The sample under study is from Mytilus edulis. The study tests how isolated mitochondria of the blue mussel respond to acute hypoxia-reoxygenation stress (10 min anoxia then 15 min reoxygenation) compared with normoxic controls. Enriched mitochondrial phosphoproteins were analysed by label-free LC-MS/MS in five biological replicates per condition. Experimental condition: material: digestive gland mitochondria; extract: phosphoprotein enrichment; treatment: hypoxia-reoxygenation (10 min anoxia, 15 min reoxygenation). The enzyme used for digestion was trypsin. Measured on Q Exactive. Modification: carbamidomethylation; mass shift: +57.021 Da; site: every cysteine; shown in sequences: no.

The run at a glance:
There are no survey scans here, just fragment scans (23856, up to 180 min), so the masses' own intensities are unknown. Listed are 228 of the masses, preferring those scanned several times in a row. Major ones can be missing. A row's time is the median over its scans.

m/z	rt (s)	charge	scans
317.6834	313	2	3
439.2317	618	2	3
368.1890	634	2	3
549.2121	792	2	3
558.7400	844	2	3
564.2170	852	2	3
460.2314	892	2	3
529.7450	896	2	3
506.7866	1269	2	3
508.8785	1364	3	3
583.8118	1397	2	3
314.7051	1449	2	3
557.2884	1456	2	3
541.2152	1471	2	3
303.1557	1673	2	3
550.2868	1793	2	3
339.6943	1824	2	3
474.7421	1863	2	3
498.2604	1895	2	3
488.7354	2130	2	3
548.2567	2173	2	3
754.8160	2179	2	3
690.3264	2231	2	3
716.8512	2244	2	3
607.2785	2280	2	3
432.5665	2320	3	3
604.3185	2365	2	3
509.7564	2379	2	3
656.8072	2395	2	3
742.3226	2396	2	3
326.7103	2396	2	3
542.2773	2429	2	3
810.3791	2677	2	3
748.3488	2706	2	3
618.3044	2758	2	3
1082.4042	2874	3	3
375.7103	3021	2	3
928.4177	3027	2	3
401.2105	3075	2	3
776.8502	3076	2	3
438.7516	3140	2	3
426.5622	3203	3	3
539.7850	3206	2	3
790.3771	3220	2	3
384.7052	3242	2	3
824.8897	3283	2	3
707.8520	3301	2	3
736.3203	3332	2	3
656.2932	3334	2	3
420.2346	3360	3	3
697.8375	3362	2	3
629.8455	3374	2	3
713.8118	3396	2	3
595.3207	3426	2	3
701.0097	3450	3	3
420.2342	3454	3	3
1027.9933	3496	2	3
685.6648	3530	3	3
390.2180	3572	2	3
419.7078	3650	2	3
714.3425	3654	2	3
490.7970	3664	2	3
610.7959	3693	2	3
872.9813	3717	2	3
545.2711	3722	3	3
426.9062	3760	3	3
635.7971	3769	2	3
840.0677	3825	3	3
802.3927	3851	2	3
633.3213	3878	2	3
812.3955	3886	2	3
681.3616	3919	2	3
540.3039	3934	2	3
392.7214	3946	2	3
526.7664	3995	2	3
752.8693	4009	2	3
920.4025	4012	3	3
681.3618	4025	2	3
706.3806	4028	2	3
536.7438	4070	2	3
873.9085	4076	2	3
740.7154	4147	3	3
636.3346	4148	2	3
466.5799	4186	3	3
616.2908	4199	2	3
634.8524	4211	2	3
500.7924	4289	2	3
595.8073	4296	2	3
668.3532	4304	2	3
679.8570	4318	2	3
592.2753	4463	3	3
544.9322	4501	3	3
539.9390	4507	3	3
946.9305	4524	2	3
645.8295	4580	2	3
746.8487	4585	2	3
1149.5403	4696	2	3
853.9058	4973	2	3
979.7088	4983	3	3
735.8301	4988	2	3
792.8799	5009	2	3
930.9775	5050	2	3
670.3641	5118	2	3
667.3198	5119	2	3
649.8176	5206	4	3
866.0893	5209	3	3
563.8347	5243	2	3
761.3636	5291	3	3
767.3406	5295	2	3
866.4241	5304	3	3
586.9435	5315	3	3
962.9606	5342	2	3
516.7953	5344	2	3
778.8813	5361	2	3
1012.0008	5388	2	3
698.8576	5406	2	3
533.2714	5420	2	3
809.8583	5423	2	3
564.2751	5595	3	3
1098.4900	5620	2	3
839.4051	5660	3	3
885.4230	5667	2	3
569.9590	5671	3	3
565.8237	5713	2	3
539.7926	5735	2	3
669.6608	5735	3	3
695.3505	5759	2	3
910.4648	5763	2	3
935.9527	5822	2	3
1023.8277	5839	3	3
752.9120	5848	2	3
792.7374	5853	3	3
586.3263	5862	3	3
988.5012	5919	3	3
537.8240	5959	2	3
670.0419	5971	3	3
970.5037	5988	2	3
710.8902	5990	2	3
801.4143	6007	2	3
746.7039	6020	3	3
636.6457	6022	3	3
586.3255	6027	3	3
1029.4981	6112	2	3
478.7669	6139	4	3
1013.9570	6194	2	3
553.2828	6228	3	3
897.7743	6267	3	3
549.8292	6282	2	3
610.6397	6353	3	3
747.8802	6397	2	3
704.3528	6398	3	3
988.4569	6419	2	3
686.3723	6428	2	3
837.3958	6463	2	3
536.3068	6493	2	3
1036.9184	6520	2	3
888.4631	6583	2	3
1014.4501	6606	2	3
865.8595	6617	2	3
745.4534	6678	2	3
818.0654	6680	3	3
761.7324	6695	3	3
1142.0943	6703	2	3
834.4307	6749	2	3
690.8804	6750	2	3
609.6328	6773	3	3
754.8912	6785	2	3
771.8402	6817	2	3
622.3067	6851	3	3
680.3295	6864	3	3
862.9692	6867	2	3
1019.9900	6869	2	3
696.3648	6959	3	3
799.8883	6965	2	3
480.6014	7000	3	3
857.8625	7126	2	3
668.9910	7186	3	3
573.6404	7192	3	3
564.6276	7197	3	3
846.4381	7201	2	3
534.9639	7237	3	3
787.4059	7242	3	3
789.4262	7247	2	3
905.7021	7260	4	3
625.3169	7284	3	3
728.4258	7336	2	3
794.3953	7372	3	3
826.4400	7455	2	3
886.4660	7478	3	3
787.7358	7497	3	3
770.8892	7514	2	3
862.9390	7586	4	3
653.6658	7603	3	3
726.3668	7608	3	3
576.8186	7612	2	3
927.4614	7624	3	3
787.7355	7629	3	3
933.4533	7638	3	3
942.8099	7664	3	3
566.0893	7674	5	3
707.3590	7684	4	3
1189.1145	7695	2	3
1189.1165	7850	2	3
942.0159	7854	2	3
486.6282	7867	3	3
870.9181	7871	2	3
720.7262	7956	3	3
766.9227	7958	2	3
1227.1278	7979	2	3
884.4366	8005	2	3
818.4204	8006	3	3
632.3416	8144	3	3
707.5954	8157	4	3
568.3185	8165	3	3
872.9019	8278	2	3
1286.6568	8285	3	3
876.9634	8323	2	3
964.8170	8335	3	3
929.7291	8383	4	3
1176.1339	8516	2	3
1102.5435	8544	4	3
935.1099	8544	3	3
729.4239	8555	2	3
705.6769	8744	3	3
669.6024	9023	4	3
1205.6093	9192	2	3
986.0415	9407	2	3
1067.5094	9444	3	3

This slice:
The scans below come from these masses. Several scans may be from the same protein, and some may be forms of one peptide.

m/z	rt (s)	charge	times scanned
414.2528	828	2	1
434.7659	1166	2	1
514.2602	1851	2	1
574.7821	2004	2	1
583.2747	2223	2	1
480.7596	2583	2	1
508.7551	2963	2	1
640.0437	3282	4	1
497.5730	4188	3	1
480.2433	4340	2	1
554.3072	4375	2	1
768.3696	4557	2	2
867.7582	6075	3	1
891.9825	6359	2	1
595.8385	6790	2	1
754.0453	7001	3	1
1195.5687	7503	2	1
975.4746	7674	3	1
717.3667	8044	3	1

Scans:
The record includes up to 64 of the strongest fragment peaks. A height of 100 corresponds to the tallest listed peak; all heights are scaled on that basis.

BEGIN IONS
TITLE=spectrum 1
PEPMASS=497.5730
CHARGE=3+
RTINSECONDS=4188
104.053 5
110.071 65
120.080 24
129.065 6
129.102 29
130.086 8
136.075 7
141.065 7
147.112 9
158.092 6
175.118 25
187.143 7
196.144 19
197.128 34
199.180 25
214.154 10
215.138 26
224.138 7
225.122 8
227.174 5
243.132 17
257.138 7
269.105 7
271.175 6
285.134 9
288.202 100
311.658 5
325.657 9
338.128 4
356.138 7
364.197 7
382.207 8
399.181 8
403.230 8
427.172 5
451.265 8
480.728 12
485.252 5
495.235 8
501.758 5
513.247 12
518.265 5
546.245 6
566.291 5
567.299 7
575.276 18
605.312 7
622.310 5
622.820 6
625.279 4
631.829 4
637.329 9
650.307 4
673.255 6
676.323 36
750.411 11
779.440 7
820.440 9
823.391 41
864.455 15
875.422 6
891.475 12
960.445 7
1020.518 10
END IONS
Top candidate: QLASMHFTGDDIR (99%)
Source protein: LRP5_6 (MEDL_45091, A0A8S3TL55)
Peak identities:
m/z 175.118: y1 +R
m/z 288.202: y2 +I
m/z 403.230: y3 +D
m/z 575.276: y5 +GD
m/z 676.323: y6 +T
m/z 823.391: y7 +F
m/z 960.445: y8 +H
m/z 480.728: y8++
m/z 546.245: y9++ +M
m/z 625.279: y11++ +AS
m/z 158.092: y1-NH3
m/z 271.175: y2-NH3
m/z 224.138: b2-H2O
m/z 225.122: b2-NH3
m/z 382.207: b4-H2O
m/z 513.247: b5-H2O
m/z 650.307: b6-H2O
m/z 325.657: b6-H2O++
m/z 214.154: a2
m/z 257.138: int. HF-CO
m/z 269.105: int. MH
m/z 285.134: int. HF
m/z 338.128: int. SMH-H2O
m/z 356.138: int. SMH
m/z 427.172: int. ASMH
m/z 104.053: immonium M
m/z 110.071: immonium H
m/z 120.080: immonium F

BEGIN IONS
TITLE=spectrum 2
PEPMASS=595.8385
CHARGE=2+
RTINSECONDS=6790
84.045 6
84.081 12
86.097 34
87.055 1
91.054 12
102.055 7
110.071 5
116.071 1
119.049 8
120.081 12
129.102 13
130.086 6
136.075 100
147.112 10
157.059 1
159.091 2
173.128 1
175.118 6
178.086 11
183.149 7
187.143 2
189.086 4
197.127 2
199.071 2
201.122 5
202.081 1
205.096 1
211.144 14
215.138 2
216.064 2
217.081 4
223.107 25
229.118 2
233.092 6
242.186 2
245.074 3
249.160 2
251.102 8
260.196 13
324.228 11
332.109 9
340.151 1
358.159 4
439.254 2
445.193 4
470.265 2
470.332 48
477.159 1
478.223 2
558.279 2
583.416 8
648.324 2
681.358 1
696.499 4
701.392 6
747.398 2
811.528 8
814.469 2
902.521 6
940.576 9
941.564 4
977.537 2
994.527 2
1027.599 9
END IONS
Top candidate: YSEDLLPLLK (99%)
Source protein: FAAH2 (MEDL_12711, A0A8S3QMI2)
Peak identities:
m/z 147.112: y1 +K
m/z 260.196: y2 +L
m/z 470.332: y4 +PL
m/z 583.416: y5 +L
m/z 696.499: y6 +L
m/z 811.528: y7 +D
m/z 940.576: y8 +E
m/z 1027.599: y9 +S
m/z 251.102: b2 +YS
m/z 129.102: y1-H2O
m/z 130.086: y1-NH3
m/z 242.186: y2-H2O
m/z 233.092: b2-H2O
m/z 477.159: b4-H2O
m/z 223.107: a2
m/z 183.149: int. LP-CO
m/z 189.086: int. SE-CO
m/z 199.071: int. SE-H2O
m/z 201.122: int. DL-CO
m/z 211.144: int. LP
m/z 217.081: int. SE
m/z 229.118: int. DL
m/z 245.074: int. ED
m/z 324.228: int. LLP
m/z 332.109: int. SED
m/z 340.151: int. EDL-H2O
m/z 358.159: int. EDL
m/z 439.254: int. DLLP
m/z 445.193: int. SEDL
m/z 84.045: immonium E-H2O
m/z 84.081: immonium K-NH3
m/z 86.097: immonium L/I
m/z 102.055: immonium E
m/z 136.075: immonium Y

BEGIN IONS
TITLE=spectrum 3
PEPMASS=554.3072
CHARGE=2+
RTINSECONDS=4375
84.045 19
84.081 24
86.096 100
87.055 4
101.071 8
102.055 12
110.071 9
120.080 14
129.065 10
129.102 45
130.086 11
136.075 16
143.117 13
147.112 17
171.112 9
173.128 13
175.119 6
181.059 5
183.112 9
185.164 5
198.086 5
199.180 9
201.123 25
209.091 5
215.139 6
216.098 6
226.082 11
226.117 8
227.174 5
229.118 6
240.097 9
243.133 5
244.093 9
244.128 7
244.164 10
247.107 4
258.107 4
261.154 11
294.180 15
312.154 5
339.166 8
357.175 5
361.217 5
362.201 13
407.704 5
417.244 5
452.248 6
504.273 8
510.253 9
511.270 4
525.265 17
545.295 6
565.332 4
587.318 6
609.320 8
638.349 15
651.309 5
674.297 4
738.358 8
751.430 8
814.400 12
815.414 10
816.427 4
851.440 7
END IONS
Top candidate: QDILLYTNK (99%)
Source protein: Transmembrane protein 223 (MEDL_64887, A0A8S3V712)
Peak identities:
m/z 147.112: y1 +K
m/z 261.154: y2 +N
m/z 362.201: y3 +T
m/z 525.265: y4 +Y
m/z 638.349: y5 +L
m/z 751.430: y6 +L
m/z 244.093: b2 +QD
m/z 357.175: b3 +I
m/z 129.102: y1-H2O
m/z 130.086: y1-NH3
m/z 244.128: y2-NH3
m/z 226.082: b2-H2O
m/z 339.166: b3-H2O
m/z 452.248: b4-H2O
m/z 565.332: b5-H2O
m/z 101.071: a1
m/z 216.098: a2
m/z 545.295: parent-H2O++
m/z 84.045: immonium Q-NH3
m/z 84.081: immonium K-NH3
m/z 86.096: immonium L/I
m/z 87.055: immonium N
m/z 136.075: immonium Y

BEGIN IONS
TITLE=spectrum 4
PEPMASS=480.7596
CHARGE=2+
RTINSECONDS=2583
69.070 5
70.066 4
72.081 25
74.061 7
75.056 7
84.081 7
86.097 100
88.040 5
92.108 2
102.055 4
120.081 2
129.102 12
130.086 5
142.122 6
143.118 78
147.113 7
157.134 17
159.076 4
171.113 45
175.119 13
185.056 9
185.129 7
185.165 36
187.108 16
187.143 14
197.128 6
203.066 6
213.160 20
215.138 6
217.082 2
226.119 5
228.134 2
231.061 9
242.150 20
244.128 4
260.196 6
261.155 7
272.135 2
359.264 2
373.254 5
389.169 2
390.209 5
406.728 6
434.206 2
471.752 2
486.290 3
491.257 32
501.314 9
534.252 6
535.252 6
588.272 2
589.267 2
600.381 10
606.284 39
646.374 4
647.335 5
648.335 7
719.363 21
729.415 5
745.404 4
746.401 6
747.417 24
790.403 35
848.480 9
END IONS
Top candidate: GIALDTTNR (99%)
Source protein: LRP5_6 (MEDL_45091, A0A8S3TL55)
Peak identities:
m/z 175.119: y1 +R
m/z 390.209: y3 +TN
m/z 491.257: y4 +T
m/z 606.284: y5 +D
m/z 719.363: y6 +L
m/z 790.403: y7 +A
m/z 171.113: b2 +GI
m/z 242.150: b3 +A
m/z 272.135: y2-NH3
m/z 588.272: y5-H2O
m/z 143.118: a2
m/z 471.752: parent-H2O++
m/z 157.134: int. IA-CO
m/z 185.129: int. IA
m/z 217.082: int. DT
m/z 74.061: immonium T
m/z 86.097: immonium L/I
m/z 88.040: immonium D

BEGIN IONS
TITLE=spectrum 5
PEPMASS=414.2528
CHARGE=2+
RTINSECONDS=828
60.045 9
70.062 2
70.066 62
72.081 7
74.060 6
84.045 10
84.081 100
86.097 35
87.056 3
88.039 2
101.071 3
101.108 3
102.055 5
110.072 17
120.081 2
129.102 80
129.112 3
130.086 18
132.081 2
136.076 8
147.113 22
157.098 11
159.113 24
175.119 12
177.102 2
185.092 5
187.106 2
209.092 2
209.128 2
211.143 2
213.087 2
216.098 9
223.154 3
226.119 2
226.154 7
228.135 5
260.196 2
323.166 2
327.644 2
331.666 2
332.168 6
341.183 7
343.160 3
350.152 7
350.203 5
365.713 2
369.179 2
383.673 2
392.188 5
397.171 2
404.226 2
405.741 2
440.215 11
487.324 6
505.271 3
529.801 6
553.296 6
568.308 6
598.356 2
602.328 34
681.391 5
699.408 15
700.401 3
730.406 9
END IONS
Top candidate: KPDGGLIK (90%)
Source protein: CCNL (MEDL_19363, A0A8S3RDD5)
Peak identities:
m/z 147.113: y1 +K
m/z 260.196: y2 +I
m/z 487.324: y5 +GGL
m/z 699.408: y7 +PD
m/z 350.203: y7++
m/z 226.154: b2 +KP
m/z 341.183: b3 +D
m/z 568.308: b6 +GGL
m/z 681.391: b7 +I
m/z 129.102: y1-H2O
m/z 130.086: y1-NH3
m/z 209.128: b2-NH3
m/z 323.166: b3-H2O
m/z 101.108: a1
m/z 405.741: parent-NH3++
m/z 228.135: int. GGL
m/z 343.160: int. DGGL
m/z 440.215: int. PDGGL
m/z 553.296: int. PDGGLI
m/z 70.066: immonium P
m/z 84.081: immonium K-NH3
m/z 86.097: immonium L/I
m/z 88.039: immonium D

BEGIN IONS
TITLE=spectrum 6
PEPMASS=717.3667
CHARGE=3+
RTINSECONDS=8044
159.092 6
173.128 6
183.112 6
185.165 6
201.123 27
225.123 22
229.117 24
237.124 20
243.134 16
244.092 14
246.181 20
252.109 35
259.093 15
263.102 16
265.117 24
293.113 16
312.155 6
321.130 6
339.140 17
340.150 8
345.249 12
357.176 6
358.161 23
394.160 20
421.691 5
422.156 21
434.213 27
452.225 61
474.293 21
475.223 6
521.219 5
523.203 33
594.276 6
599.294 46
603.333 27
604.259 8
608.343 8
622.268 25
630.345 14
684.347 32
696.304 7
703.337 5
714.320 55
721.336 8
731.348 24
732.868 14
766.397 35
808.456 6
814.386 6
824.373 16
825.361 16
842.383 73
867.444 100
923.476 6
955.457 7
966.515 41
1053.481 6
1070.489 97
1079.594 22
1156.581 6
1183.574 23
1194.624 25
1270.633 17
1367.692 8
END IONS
Top candidate: no confident match

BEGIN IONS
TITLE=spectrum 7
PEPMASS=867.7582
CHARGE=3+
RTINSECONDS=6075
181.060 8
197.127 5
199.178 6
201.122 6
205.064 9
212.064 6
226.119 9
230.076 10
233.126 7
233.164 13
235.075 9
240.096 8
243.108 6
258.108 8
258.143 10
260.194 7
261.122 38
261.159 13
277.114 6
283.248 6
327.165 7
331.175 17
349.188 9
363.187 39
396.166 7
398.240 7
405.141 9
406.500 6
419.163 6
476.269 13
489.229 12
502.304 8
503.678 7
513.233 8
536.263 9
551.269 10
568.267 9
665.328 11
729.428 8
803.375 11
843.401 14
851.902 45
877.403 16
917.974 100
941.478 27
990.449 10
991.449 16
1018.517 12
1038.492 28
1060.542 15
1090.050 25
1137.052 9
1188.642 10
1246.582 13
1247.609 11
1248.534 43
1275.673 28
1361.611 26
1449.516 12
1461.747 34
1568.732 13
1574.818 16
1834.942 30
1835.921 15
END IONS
Top candidate: TSSM[+15.9949]GSSIPYIDASKENLDIISEK (90%)
Source protein: Uncharacterized protein (MEDL_67602, A0A8S3VHP3)
Peak identities:
m/z 363.187: y3 +SEK
m/z 476.269: y4 +I
m/z 1060.542: y9
m/z 1188.642: y10 +K
m/z 1275.673: y11 +S
m/z 1461.747: y13 +DA
m/z 1574.818: y14 +I
m/z 1834.942: y16 +PY
m/z 917.974: y16++
m/z 1090.050: y20++
m/z 258.143: y2-H2O
m/z 258.108: b3-H2O
m/z 405.141: b4-H2O
m/z 489.229: int. PYID

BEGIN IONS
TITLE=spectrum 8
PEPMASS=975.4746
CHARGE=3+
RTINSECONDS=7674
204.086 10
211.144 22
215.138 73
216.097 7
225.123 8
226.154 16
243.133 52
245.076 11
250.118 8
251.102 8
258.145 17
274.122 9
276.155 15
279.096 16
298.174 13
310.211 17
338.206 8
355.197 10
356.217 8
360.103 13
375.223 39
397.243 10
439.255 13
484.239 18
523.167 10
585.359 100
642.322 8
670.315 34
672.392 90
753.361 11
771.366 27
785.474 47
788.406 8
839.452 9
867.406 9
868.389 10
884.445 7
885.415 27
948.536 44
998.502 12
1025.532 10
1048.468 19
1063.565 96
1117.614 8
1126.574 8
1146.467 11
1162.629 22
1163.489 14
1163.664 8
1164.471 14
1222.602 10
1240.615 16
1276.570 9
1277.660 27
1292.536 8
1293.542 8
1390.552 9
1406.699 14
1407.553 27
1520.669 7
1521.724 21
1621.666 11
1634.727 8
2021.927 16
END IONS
Top candidate: EILPKEEWTNYDEDVDYLSPIVEK (99%)
Source protein: Cytochrome b-c1 complex subunit 7 (C3S6, B6CMN2)
Peak identities:
m/z 276.155: y2 +EK
m/z 375.223: y3 +V
m/z 585.359: y5 +PI
m/z 672.392: y6 +S
m/z 785.474: y7 +L
m/z 948.536: y8 +Y
m/z 1063.565: y9 +D
m/z 1162.629: y10 +V
m/z 1277.660: y11 +D
m/z 1406.699: y12 +E
m/z 1521.724: y13 +D
m/z 243.133: b2 +EI
m/z 356.217: b3 +L
m/z 839.452: b7
m/z 1025.532: b8 +W
m/z 1126.574: b9 +T
m/z 1240.615: b10 +N
m/z 258.145: y2-H2O
m/z 225.123: b2-H2O
m/z 338.206: b3-H2O
m/z 1222.602: b10-H2O
m/z 215.138: a2
m/z 211.144: int. LP
m/z 216.097: int. TN
m/z 226.154: int. PK
m/z 245.076: int. DE
m/z 251.102: int. YD-CO
m/z 279.096: int. YD
m/z 298.174: int. LSP
m/z 310.211: int. PIV
m/z 355.197: int. PKE
m/z 360.103: int. DED
m/z 397.243: int. SPIV
m/z 439.255: int. PIVE
m/z 484.239: int. PKEE
m/z 523.167: int. YDED
m/z 670.315: int. PKEEW
m/z 771.366: int. PKEEWT

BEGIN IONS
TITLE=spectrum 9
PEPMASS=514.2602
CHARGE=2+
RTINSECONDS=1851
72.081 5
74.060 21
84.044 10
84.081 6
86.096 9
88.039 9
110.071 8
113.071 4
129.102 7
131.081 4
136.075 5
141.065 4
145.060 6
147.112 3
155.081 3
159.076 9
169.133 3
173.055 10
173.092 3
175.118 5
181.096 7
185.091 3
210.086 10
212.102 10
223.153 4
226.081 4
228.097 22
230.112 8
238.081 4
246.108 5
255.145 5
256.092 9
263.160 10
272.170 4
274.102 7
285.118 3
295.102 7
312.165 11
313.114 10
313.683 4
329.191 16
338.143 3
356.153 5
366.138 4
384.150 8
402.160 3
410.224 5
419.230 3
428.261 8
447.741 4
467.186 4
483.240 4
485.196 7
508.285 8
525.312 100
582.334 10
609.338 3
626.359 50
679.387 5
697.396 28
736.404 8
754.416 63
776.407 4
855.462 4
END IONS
Top candidate: DGTGATPVGPR (99%)
Source protein: a variant or close relative of LRP5_6 (MEDL_45091, A0A8S3TL55)
Peak identities:
m/z 175.118: y1 +R
m/z 272.170: y2 +P
m/z 329.191: y3 +G
m/z 428.261: y4 +V
m/z 525.312: y5 +P
m/z 263.160: y5++
m/z 626.359: y6 +T
m/z 313.683: y6++
m/z 697.396: y7 +A
m/z 754.416: y8 +G
m/z 855.462: y9 +T
m/z 173.055: b2 +DG
m/z 274.102: b3 +T
m/z 402.160: b5 +GA
m/z 255.145: y2-NH3
m/z 312.165: y3-NH3
m/z 508.285: y5-NH3
m/z 609.338: y6-NH3
m/z 679.387: y7-H2O
m/z 736.404: y8-H2O
m/z 419.230: y9-H2O++
m/z 447.741: y10-H2O++
m/z 256.092: b3-H2O
m/z 313.114: b4-H2O
m/z 384.150: b5-H2O
m/z 485.196: b6-H2O
m/z 88.039: a1
m/z 145.060: a2
m/z 246.108: a3
m/z 131.081: int. GT-CO
m/z 141.065: int. GT-H2O
m/z 155.081: int. GP
m/z 159.076: int. GT
m/z 173.092: int. AT
m/z 212.102: int. TGA-H2O
m/z 230.112: int. TGA
m/z 72.081: immonium V
m/z 74.060: immonium T

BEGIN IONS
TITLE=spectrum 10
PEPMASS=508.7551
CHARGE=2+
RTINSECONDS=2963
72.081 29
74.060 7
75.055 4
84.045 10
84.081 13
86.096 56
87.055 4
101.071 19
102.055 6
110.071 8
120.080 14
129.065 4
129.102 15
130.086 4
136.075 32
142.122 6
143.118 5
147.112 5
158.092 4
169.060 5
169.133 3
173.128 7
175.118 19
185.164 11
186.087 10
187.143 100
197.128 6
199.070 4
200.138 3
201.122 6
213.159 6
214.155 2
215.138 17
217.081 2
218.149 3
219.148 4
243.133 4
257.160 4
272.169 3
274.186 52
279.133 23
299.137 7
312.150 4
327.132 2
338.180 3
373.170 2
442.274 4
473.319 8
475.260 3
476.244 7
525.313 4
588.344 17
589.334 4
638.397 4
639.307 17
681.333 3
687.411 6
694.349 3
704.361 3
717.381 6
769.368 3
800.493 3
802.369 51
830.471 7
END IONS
Top candidate: TIYYSDVR (99%)
Source protein: LRP5_6 (MEDL_45091, A0A8S3TL55)
Peak identities:
m/z 175.118: y1 +R
m/z 274.186: y2 +V
m/z 476.244: y4 +SD
m/z 639.307: y5 +Y
m/z 802.369: y6 +Y
m/z 215.138: b2 +TI
m/z 158.092: y1-NH3
m/z 257.160: y2-NH3
m/z 197.128: b2-H2O
m/z 74.060: a1
m/z 187.143: a2
m/z 299.137: int. YY-CO
m/z 327.132: int. YY
m/z 72.081: immonium V
m/z 86.096: immonium L/I
m/z 136.075: immonium Y

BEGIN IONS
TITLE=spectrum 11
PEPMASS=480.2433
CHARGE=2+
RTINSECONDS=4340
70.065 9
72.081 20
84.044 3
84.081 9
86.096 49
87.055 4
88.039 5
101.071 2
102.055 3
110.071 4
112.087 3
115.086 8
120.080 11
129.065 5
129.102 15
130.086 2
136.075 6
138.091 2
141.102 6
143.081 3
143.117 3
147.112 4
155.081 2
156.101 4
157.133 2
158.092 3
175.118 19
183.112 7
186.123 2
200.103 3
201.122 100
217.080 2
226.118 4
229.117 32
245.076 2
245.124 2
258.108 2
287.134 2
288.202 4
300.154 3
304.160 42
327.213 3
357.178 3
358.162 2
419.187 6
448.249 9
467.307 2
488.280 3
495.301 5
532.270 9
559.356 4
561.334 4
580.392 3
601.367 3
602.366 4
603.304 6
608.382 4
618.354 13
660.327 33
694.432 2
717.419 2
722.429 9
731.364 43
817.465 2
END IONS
Top candidate: DLAGALDER (99%)
Source protein: ARL8 (MEDL_24368, A0A8S3RLN9)
Peak identities:
m/z 175.118: y1 +R
m/z 304.160: y2 +E
m/z 419.187: y3 +D
m/z 532.270: y4 +L
m/z 603.304: y5 +A
m/z 660.327: y6 +G
m/z 731.364: y7 +A
m/z 229.117: b2 +DL
m/z 300.154: b3 +A
m/z 357.178: b4 +G
m/z 158.092: y1-NH3
m/z 287.134: y2-NH3
m/z 88.039: a1
m/z 201.122: a2
m/z 101.071: int. AG-CO
m/z 129.065: int. AG
m/z 200.103: int. AGA
m/z 217.080: int. DE-CO
m/z 245.076: int. DE
m/z 358.162: int. LDE
m/z 84.044: immonium E-H2O
m/z 86.096: immonium L/I
m/z 102.055: immonium E
m/z 112.087: immonium R-NH3

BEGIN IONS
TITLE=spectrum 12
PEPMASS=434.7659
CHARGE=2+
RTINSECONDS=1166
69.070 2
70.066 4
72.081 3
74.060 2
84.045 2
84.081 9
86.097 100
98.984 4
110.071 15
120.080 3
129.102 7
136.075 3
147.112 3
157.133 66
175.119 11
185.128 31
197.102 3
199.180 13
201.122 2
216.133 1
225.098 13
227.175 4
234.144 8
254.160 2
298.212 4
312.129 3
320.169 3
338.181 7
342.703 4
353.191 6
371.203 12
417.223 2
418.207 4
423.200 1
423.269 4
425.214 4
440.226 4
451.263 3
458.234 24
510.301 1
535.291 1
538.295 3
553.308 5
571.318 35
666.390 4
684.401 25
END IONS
Top candidate: ALILSHSK (99%)
Source protein: Cytochrome b-c1 complex subunit 7 (C3S6, B6CMN2)
Peak identities:
m/z 147.112: y1 +K
m/z 234.144: y2 +S
m/z 371.203: y3 +H
m/z 458.234: y4 +S
m/z 571.318: y5 +L
m/z 684.401: y6 +I
m/z 342.703: y6++
m/z 185.128: b2 +AL
m/z 298.212: b3 +I
m/z 129.102: y1-H2O
m/z 216.133: y2-H2O
m/z 353.191: y3-H2O
m/z 440.226: y4-H2O
m/z 553.308: y5-H2O
m/z 666.390: y6-H2O
m/z 157.133: a2
m/z 197.102: int. SH-CO
m/z 199.180: int. LI-CO
m/z 201.122: int. LS
m/z 225.098: int. SH
m/z 227.175: int. LI
m/z 312.129: int. SHS
m/z 320.169: int. LSH-H2O
m/z 338.181: int. LSH
m/z 425.214: int. LSHS
m/z 451.263: int. ILSH
m/z 84.081: immonium K-NH3
m/z 86.097: immonium L/I
m/z 110.071: immonium H

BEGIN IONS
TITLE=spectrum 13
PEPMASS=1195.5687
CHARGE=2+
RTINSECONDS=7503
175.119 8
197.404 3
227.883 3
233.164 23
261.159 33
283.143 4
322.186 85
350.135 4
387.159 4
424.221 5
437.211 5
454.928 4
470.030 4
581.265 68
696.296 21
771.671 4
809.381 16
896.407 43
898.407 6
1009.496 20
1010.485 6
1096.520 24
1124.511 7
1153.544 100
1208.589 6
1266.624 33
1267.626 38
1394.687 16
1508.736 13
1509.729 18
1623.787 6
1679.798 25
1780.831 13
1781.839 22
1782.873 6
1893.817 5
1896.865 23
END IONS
Top candidate: LFYADTGNNQIGSLSLDGSDFR (99%)
Source protein: LRP5_6 (MEDL_45091, A0A8S3TL55)
Peak identities:
m/z 175.119: y1 +R
m/z 322.186: y2 +F
m/z 437.211: y3 +D
m/z 581.265: y5 +GS
m/z 696.296: y6 +D
m/z 809.381: y7 +L
m/z 896.407: y8 +S
m/z 1009.496: y9 +L
m/z 1096.520: y10 +S
m/z 1153.544: y11 +G
m/z 1266.624: y12 +I
m/z 1394.687: y13 +Q
m/z 1508.736: y14 +N
m/z 1679.798: y16 +GN
m/z 1780.831: y17 +T
m/z 261.159: b2 +LF
m/z 424.221: b3 +Y
m/z 1124.511: b10
m/z 233.164: a2
m/z 350.135: int. YAD
m/z 387.159: int. TGNN
m/z 1267.626: y12 isotope
m/z 1509.729: y14 isotope
m/z 1781.839: y17 isotope

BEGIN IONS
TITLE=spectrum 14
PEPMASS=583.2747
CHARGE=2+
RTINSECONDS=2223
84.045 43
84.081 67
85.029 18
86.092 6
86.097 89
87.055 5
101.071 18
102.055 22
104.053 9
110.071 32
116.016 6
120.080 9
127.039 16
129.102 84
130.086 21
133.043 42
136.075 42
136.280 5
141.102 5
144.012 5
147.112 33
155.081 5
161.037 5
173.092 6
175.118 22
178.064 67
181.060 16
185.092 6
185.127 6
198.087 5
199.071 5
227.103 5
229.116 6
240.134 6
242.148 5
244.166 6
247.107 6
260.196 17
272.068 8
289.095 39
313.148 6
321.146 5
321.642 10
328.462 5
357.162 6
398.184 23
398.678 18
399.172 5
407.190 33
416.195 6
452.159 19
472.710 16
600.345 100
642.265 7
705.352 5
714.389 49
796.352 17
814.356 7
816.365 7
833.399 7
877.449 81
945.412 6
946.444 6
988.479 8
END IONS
Top candidate: CQYNPSQIR (98%)
Source protein: LRP5_6 (MEDL_45091, A0A8S3TL55)
Peak identities:
m/z 175.118: y1 +R
m/z 600.345: y5
m/z 714.389: y6 +N
m/z 877.449: y7 +Y
m/z 289.095: b2 +CQ
m/z 452.159: b3 +Y
m/z 988.479: y8-NH3
m/z 272.068: b2-NH3
m/z 133.043: a1
m/z 313.148: int. PSQ
m/z 84.045: immonium Q-NH3
m/z 86.097: immonium L/I
m/z 87.055: immonium N
m/z 101.071: immonium Q
m/z 136.075: immonium Y

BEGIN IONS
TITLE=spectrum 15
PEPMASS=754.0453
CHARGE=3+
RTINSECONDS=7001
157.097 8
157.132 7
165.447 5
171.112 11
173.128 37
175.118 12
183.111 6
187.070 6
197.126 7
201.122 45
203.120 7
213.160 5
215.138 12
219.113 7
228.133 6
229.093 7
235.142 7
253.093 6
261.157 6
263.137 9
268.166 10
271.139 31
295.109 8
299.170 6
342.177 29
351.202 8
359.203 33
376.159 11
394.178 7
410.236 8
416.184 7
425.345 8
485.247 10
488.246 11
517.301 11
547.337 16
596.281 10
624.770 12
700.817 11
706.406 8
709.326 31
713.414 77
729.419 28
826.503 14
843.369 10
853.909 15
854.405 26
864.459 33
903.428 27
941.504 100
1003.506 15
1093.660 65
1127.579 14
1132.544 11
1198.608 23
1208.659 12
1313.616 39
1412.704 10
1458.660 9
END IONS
Top candidate: GVNAIVYMVDAADPDKIEPSR (99%)
Source protein: ARL8 (MEDL_24368, A0A8S3RLN9)
Peak identities:
m/z 175.118: y1 +R
m/z 359.203: y3 +PS
m/z 488.246: y4 +E
m/z 729.419: y6 +KI
m/z 941.504: y8 +PD
m/z 1127.579: y10 +AD
m/z 1198.608: y11 +A
m/z 1313.616: y12 +D
m/z 1412.704: y13 +V
m/z 853.909: y15++ +YM
m/z 903.428: y16++ +V
m/z 157.097: b2 +GV
m/z 271.139: b3 +N
m/z 342.177: b4 +A
m/z 299.170: int. NAI
m/z 394.178: int. VYM
m/z 854.405: y15++ isotope

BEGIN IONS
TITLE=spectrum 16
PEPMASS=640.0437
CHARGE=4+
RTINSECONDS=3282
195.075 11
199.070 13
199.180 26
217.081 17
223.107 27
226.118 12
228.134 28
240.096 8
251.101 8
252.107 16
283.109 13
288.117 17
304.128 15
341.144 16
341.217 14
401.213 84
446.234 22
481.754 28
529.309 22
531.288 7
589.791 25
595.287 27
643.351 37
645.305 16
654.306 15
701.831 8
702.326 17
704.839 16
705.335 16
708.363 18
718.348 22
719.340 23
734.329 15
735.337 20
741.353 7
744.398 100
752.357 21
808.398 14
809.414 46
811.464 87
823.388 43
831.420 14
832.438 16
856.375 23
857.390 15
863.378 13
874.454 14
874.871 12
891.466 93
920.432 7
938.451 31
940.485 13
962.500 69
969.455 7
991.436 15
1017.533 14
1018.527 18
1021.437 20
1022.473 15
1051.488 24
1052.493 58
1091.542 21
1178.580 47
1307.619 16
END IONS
Top candidate: ASYVNHGYEQTESEAFTNKPER (99%)
Source protein: Uncharacterized protein (MEDL_67602, A0A8S3VHP3)
Peak identities:
m/z 401.213: y3 +PER
m/z 529.309: y4 +K
m/z 643.351: y5 +N
m/z 744.398: y6 +T
m/z 891.466: y7 +F
m/z 446.234: y7++
m/z 962.500: y8 +A
m/z 481.754: y8++
m/z 1091.542: y9 +E
m/z 1178.580: y10 +S
m/z 589.791: y10++
m/z 1307.619: y11 +E
m/z 654.306: y11++
m/z 704.839: y12++ +T
m/z 1021.437: b9
m/z 645.305: y11-H2O++
m/z 304.128: b3-H2O
m/z 199.070: int. ES-H2O
m/z 217.081: int. ES
m/z 223.107: int. SY-CO
m/z 251.101: int. SY
m/z 252.107: int. NH
m/z 288.117: int. SEA
m/z 705.335: y12++ isotope

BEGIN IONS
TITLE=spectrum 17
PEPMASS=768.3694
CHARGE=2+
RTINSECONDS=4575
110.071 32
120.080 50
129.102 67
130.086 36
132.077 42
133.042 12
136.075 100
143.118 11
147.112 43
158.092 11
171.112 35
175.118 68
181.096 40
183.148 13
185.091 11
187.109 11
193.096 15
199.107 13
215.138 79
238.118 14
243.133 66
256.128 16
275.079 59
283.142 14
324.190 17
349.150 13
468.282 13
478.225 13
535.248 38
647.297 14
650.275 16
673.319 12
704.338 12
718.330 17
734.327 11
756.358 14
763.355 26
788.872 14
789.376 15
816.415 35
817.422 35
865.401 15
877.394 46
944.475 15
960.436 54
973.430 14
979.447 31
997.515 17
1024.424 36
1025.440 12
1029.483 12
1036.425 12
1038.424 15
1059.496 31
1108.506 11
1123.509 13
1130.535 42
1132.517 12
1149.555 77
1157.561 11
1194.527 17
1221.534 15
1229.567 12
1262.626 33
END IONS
Top candidate: ELVAVM[+15.9949]NLDGSSER (99%)
Source protein: LRP5_6 (MEDL_45091, A0A8S3TL55)
Peak identities:
m/z 175.118: y1 +R
m/z 478.225: y4 +SSE
m/z 535.248: y5 +G
m/z 650.275: y6 +D
m/z 763.355: y7 +L
m/z 877.394: y8 +N
m/z 1024.424: y9 +M[+15.9949]
m/z 1123.509: y10 +V
m/z 1194.527: y11 +A
m/z 647.297: y12++ +V
m/z 243.133: b2 +EL
m/z 158.092: y1-NH3
m/z 960.436: y9-CH4SO
m/z 1059.496: y10-CH4SO
m/z 1130.535: y11-CH4SO
m/z 324.190: b3-H2O
m/z 756.358: b7-NH3
m/z 215.138: a2

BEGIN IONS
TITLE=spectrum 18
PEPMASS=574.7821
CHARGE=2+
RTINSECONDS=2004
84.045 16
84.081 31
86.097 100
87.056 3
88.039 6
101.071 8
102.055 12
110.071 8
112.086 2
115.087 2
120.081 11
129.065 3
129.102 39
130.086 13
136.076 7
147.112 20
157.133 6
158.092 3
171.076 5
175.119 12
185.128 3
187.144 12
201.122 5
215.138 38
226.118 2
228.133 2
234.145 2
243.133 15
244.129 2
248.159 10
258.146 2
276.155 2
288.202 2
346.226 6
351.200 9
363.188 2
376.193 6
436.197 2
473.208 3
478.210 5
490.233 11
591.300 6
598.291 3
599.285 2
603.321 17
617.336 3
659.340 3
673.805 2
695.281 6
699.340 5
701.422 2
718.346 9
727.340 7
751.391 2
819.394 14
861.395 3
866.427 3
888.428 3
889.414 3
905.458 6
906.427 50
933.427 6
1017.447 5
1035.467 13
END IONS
Top candidate: IESTDLNGGSR (99%)
Source protein: LRP5_6 (MEDL_45091, A0A8S3TL55)
Peak identities:
m/z 175.119: y1 +R
m/z 376.193: y4 +GGS
m/z 490.233: y5 +N
m/z 603.321: y6 +L
m/z 718.346: y7 +D
m/z 819.394: y8 +T
m/z 906.427: y9 +S
m/z 1035.467: y10 +E
m/z 243.133: b2 +IE
m/z 158.092: y1-NH3
m/z 473.208: y5-NH3
m/z 1017.447: y10-H2O
m/z 215.138: a2
m/z 228.133: int. LN
m/z 84.045: immonium E-H2O
m/z 86.097: immonium L/I
m/z 87.056: immonium N
m/z 88.039: immonium D
m/z 102.055: immonium E
m/z 112.086: immonium R-NH3
Further peaks fit a co-eluting peptide: RPTENEKDGETIGFK (3+, m/z 574.29): y1 147.112, y3 351.200, b5 598.291, b6 727.340, y8 866.427

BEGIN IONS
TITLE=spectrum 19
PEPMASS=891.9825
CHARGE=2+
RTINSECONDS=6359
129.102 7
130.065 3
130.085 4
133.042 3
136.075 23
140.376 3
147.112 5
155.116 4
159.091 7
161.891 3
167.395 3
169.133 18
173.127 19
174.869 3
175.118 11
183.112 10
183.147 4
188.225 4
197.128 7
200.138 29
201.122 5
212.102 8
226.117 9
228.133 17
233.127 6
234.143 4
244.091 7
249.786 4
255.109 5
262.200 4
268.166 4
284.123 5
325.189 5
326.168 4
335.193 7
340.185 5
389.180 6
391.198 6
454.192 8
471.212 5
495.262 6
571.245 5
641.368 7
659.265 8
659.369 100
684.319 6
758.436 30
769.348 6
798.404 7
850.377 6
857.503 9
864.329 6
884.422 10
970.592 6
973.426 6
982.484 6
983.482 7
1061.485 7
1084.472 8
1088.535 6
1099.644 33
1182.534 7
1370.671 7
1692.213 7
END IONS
Top candidate: NIDQNVELVVPNLTSK (99%)
Source protein: Uncharacterized protein (MEDL_67602, A0A8S3VHP3)
Peak identities:
m/z 147.112: y1 +K
m/z 234.143: y2 +S
m/z 335.193: y3 +T
m/z 659.369: y6 +PNL
m/z 758.436: y7 +V
m/z 857.503: y8 +V
m/z 970.592: y9 +L
m/z 228.133: b2 +NI
m/z 471.212: b4 +DQ
m/z 684.319: b6 +NV
m/z 129.102: y1-H2O
m/z 130.085: y1-NH3
m/z 454.192: b4-NH3
m/z 200.138: a2
m/z 169.133: int. VP-CO
m/z 197.128: int. VP
m/z 212.102: int. PN
m/z 244.091: int. DQ

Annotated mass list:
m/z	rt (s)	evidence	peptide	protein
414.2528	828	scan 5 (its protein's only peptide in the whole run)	KPDGGLIK	CCNL (A0A8S3RDD5) (rests on one peptide)
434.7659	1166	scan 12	ALILSHSK	C3S6
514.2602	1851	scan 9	DGTGATPVGPR	a variant or close relative of LRP5_6 (A0A8S3TL55)
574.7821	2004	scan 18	IESTDLNGGSR	LRP5_6 (A0A8S3TL55)
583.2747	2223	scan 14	CQYNPSQIR	LRP5_6 (A0A8S3TL55)
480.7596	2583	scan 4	GIALDTTNR	LRP5_6 (A0A8S3TL55)
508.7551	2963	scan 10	TIYYSDVR	LRP5_6 (A0A8S3TL55)
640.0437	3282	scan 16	ASYVNHGYEQTESEAFTNKPER	Uncharacterized protein (A0A8S3VHP3)
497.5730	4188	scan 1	QLASMHFTGDDIR	LRP5_6 (A0A8S3TL55)
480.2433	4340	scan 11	DLAGALDER	ARL8 (A0A8S3RLN9)
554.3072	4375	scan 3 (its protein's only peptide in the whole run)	QDILLYTNK	Transmembrane protein 223 (A0A8S3V712) (rests on one peptide)
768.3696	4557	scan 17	ELVAVM[+15.9949]NLDGSSER	LRP5_6 (A0A8S3TL55)
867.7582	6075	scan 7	TSSM[+15.9949]GSSIPYIDASKENLDIISEK	Uncharacterized protein (A0A8S3VHP3)
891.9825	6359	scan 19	NIDQNVELVVPNLTSK	Uncharacterized protein (A0A8S3VHP3)
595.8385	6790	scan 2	YSEDLLPLLK	FAAH2 (A0A8S3QMI2)
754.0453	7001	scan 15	GVNAIVYMVDAADPDKIEPSR	ARL8 (A0A8S3RLN9)
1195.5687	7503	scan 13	LFYADTGNNQIGSLSLDGSDFR	LRP5_6 (A0A8S3TL55)
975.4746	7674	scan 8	EILPKEEWTNYDEDVDYLSPIVEK	C3S6
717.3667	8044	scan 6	no label	-

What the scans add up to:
- Scans 1, 4, 9, 10, 13, 14, 17 and 18: 8 peptides of LRP5_6 (MEDL_45091, A0A8S3TL55) or of its close relatives.
- Scans 7, 16 and 19: 3 peptides of Uncharacterized protein (MEDL_67602, A0A8S3VHP3). These scans cover residues 92-113 and 165-204 of its 225 residues.
- Scans 8 and 12: 2 peptides of Cytochrome b-c1 complex subunit 7 (C3S6, B6CMN2). These scans cover residues 60-91 of its 130 residues.
- Scans 11 and 15: 2 peptides of ARL8 (MEDL_24368, A0A8S3RLN9). These scans cover residues 88-108 and 133-141 of its 190 residues.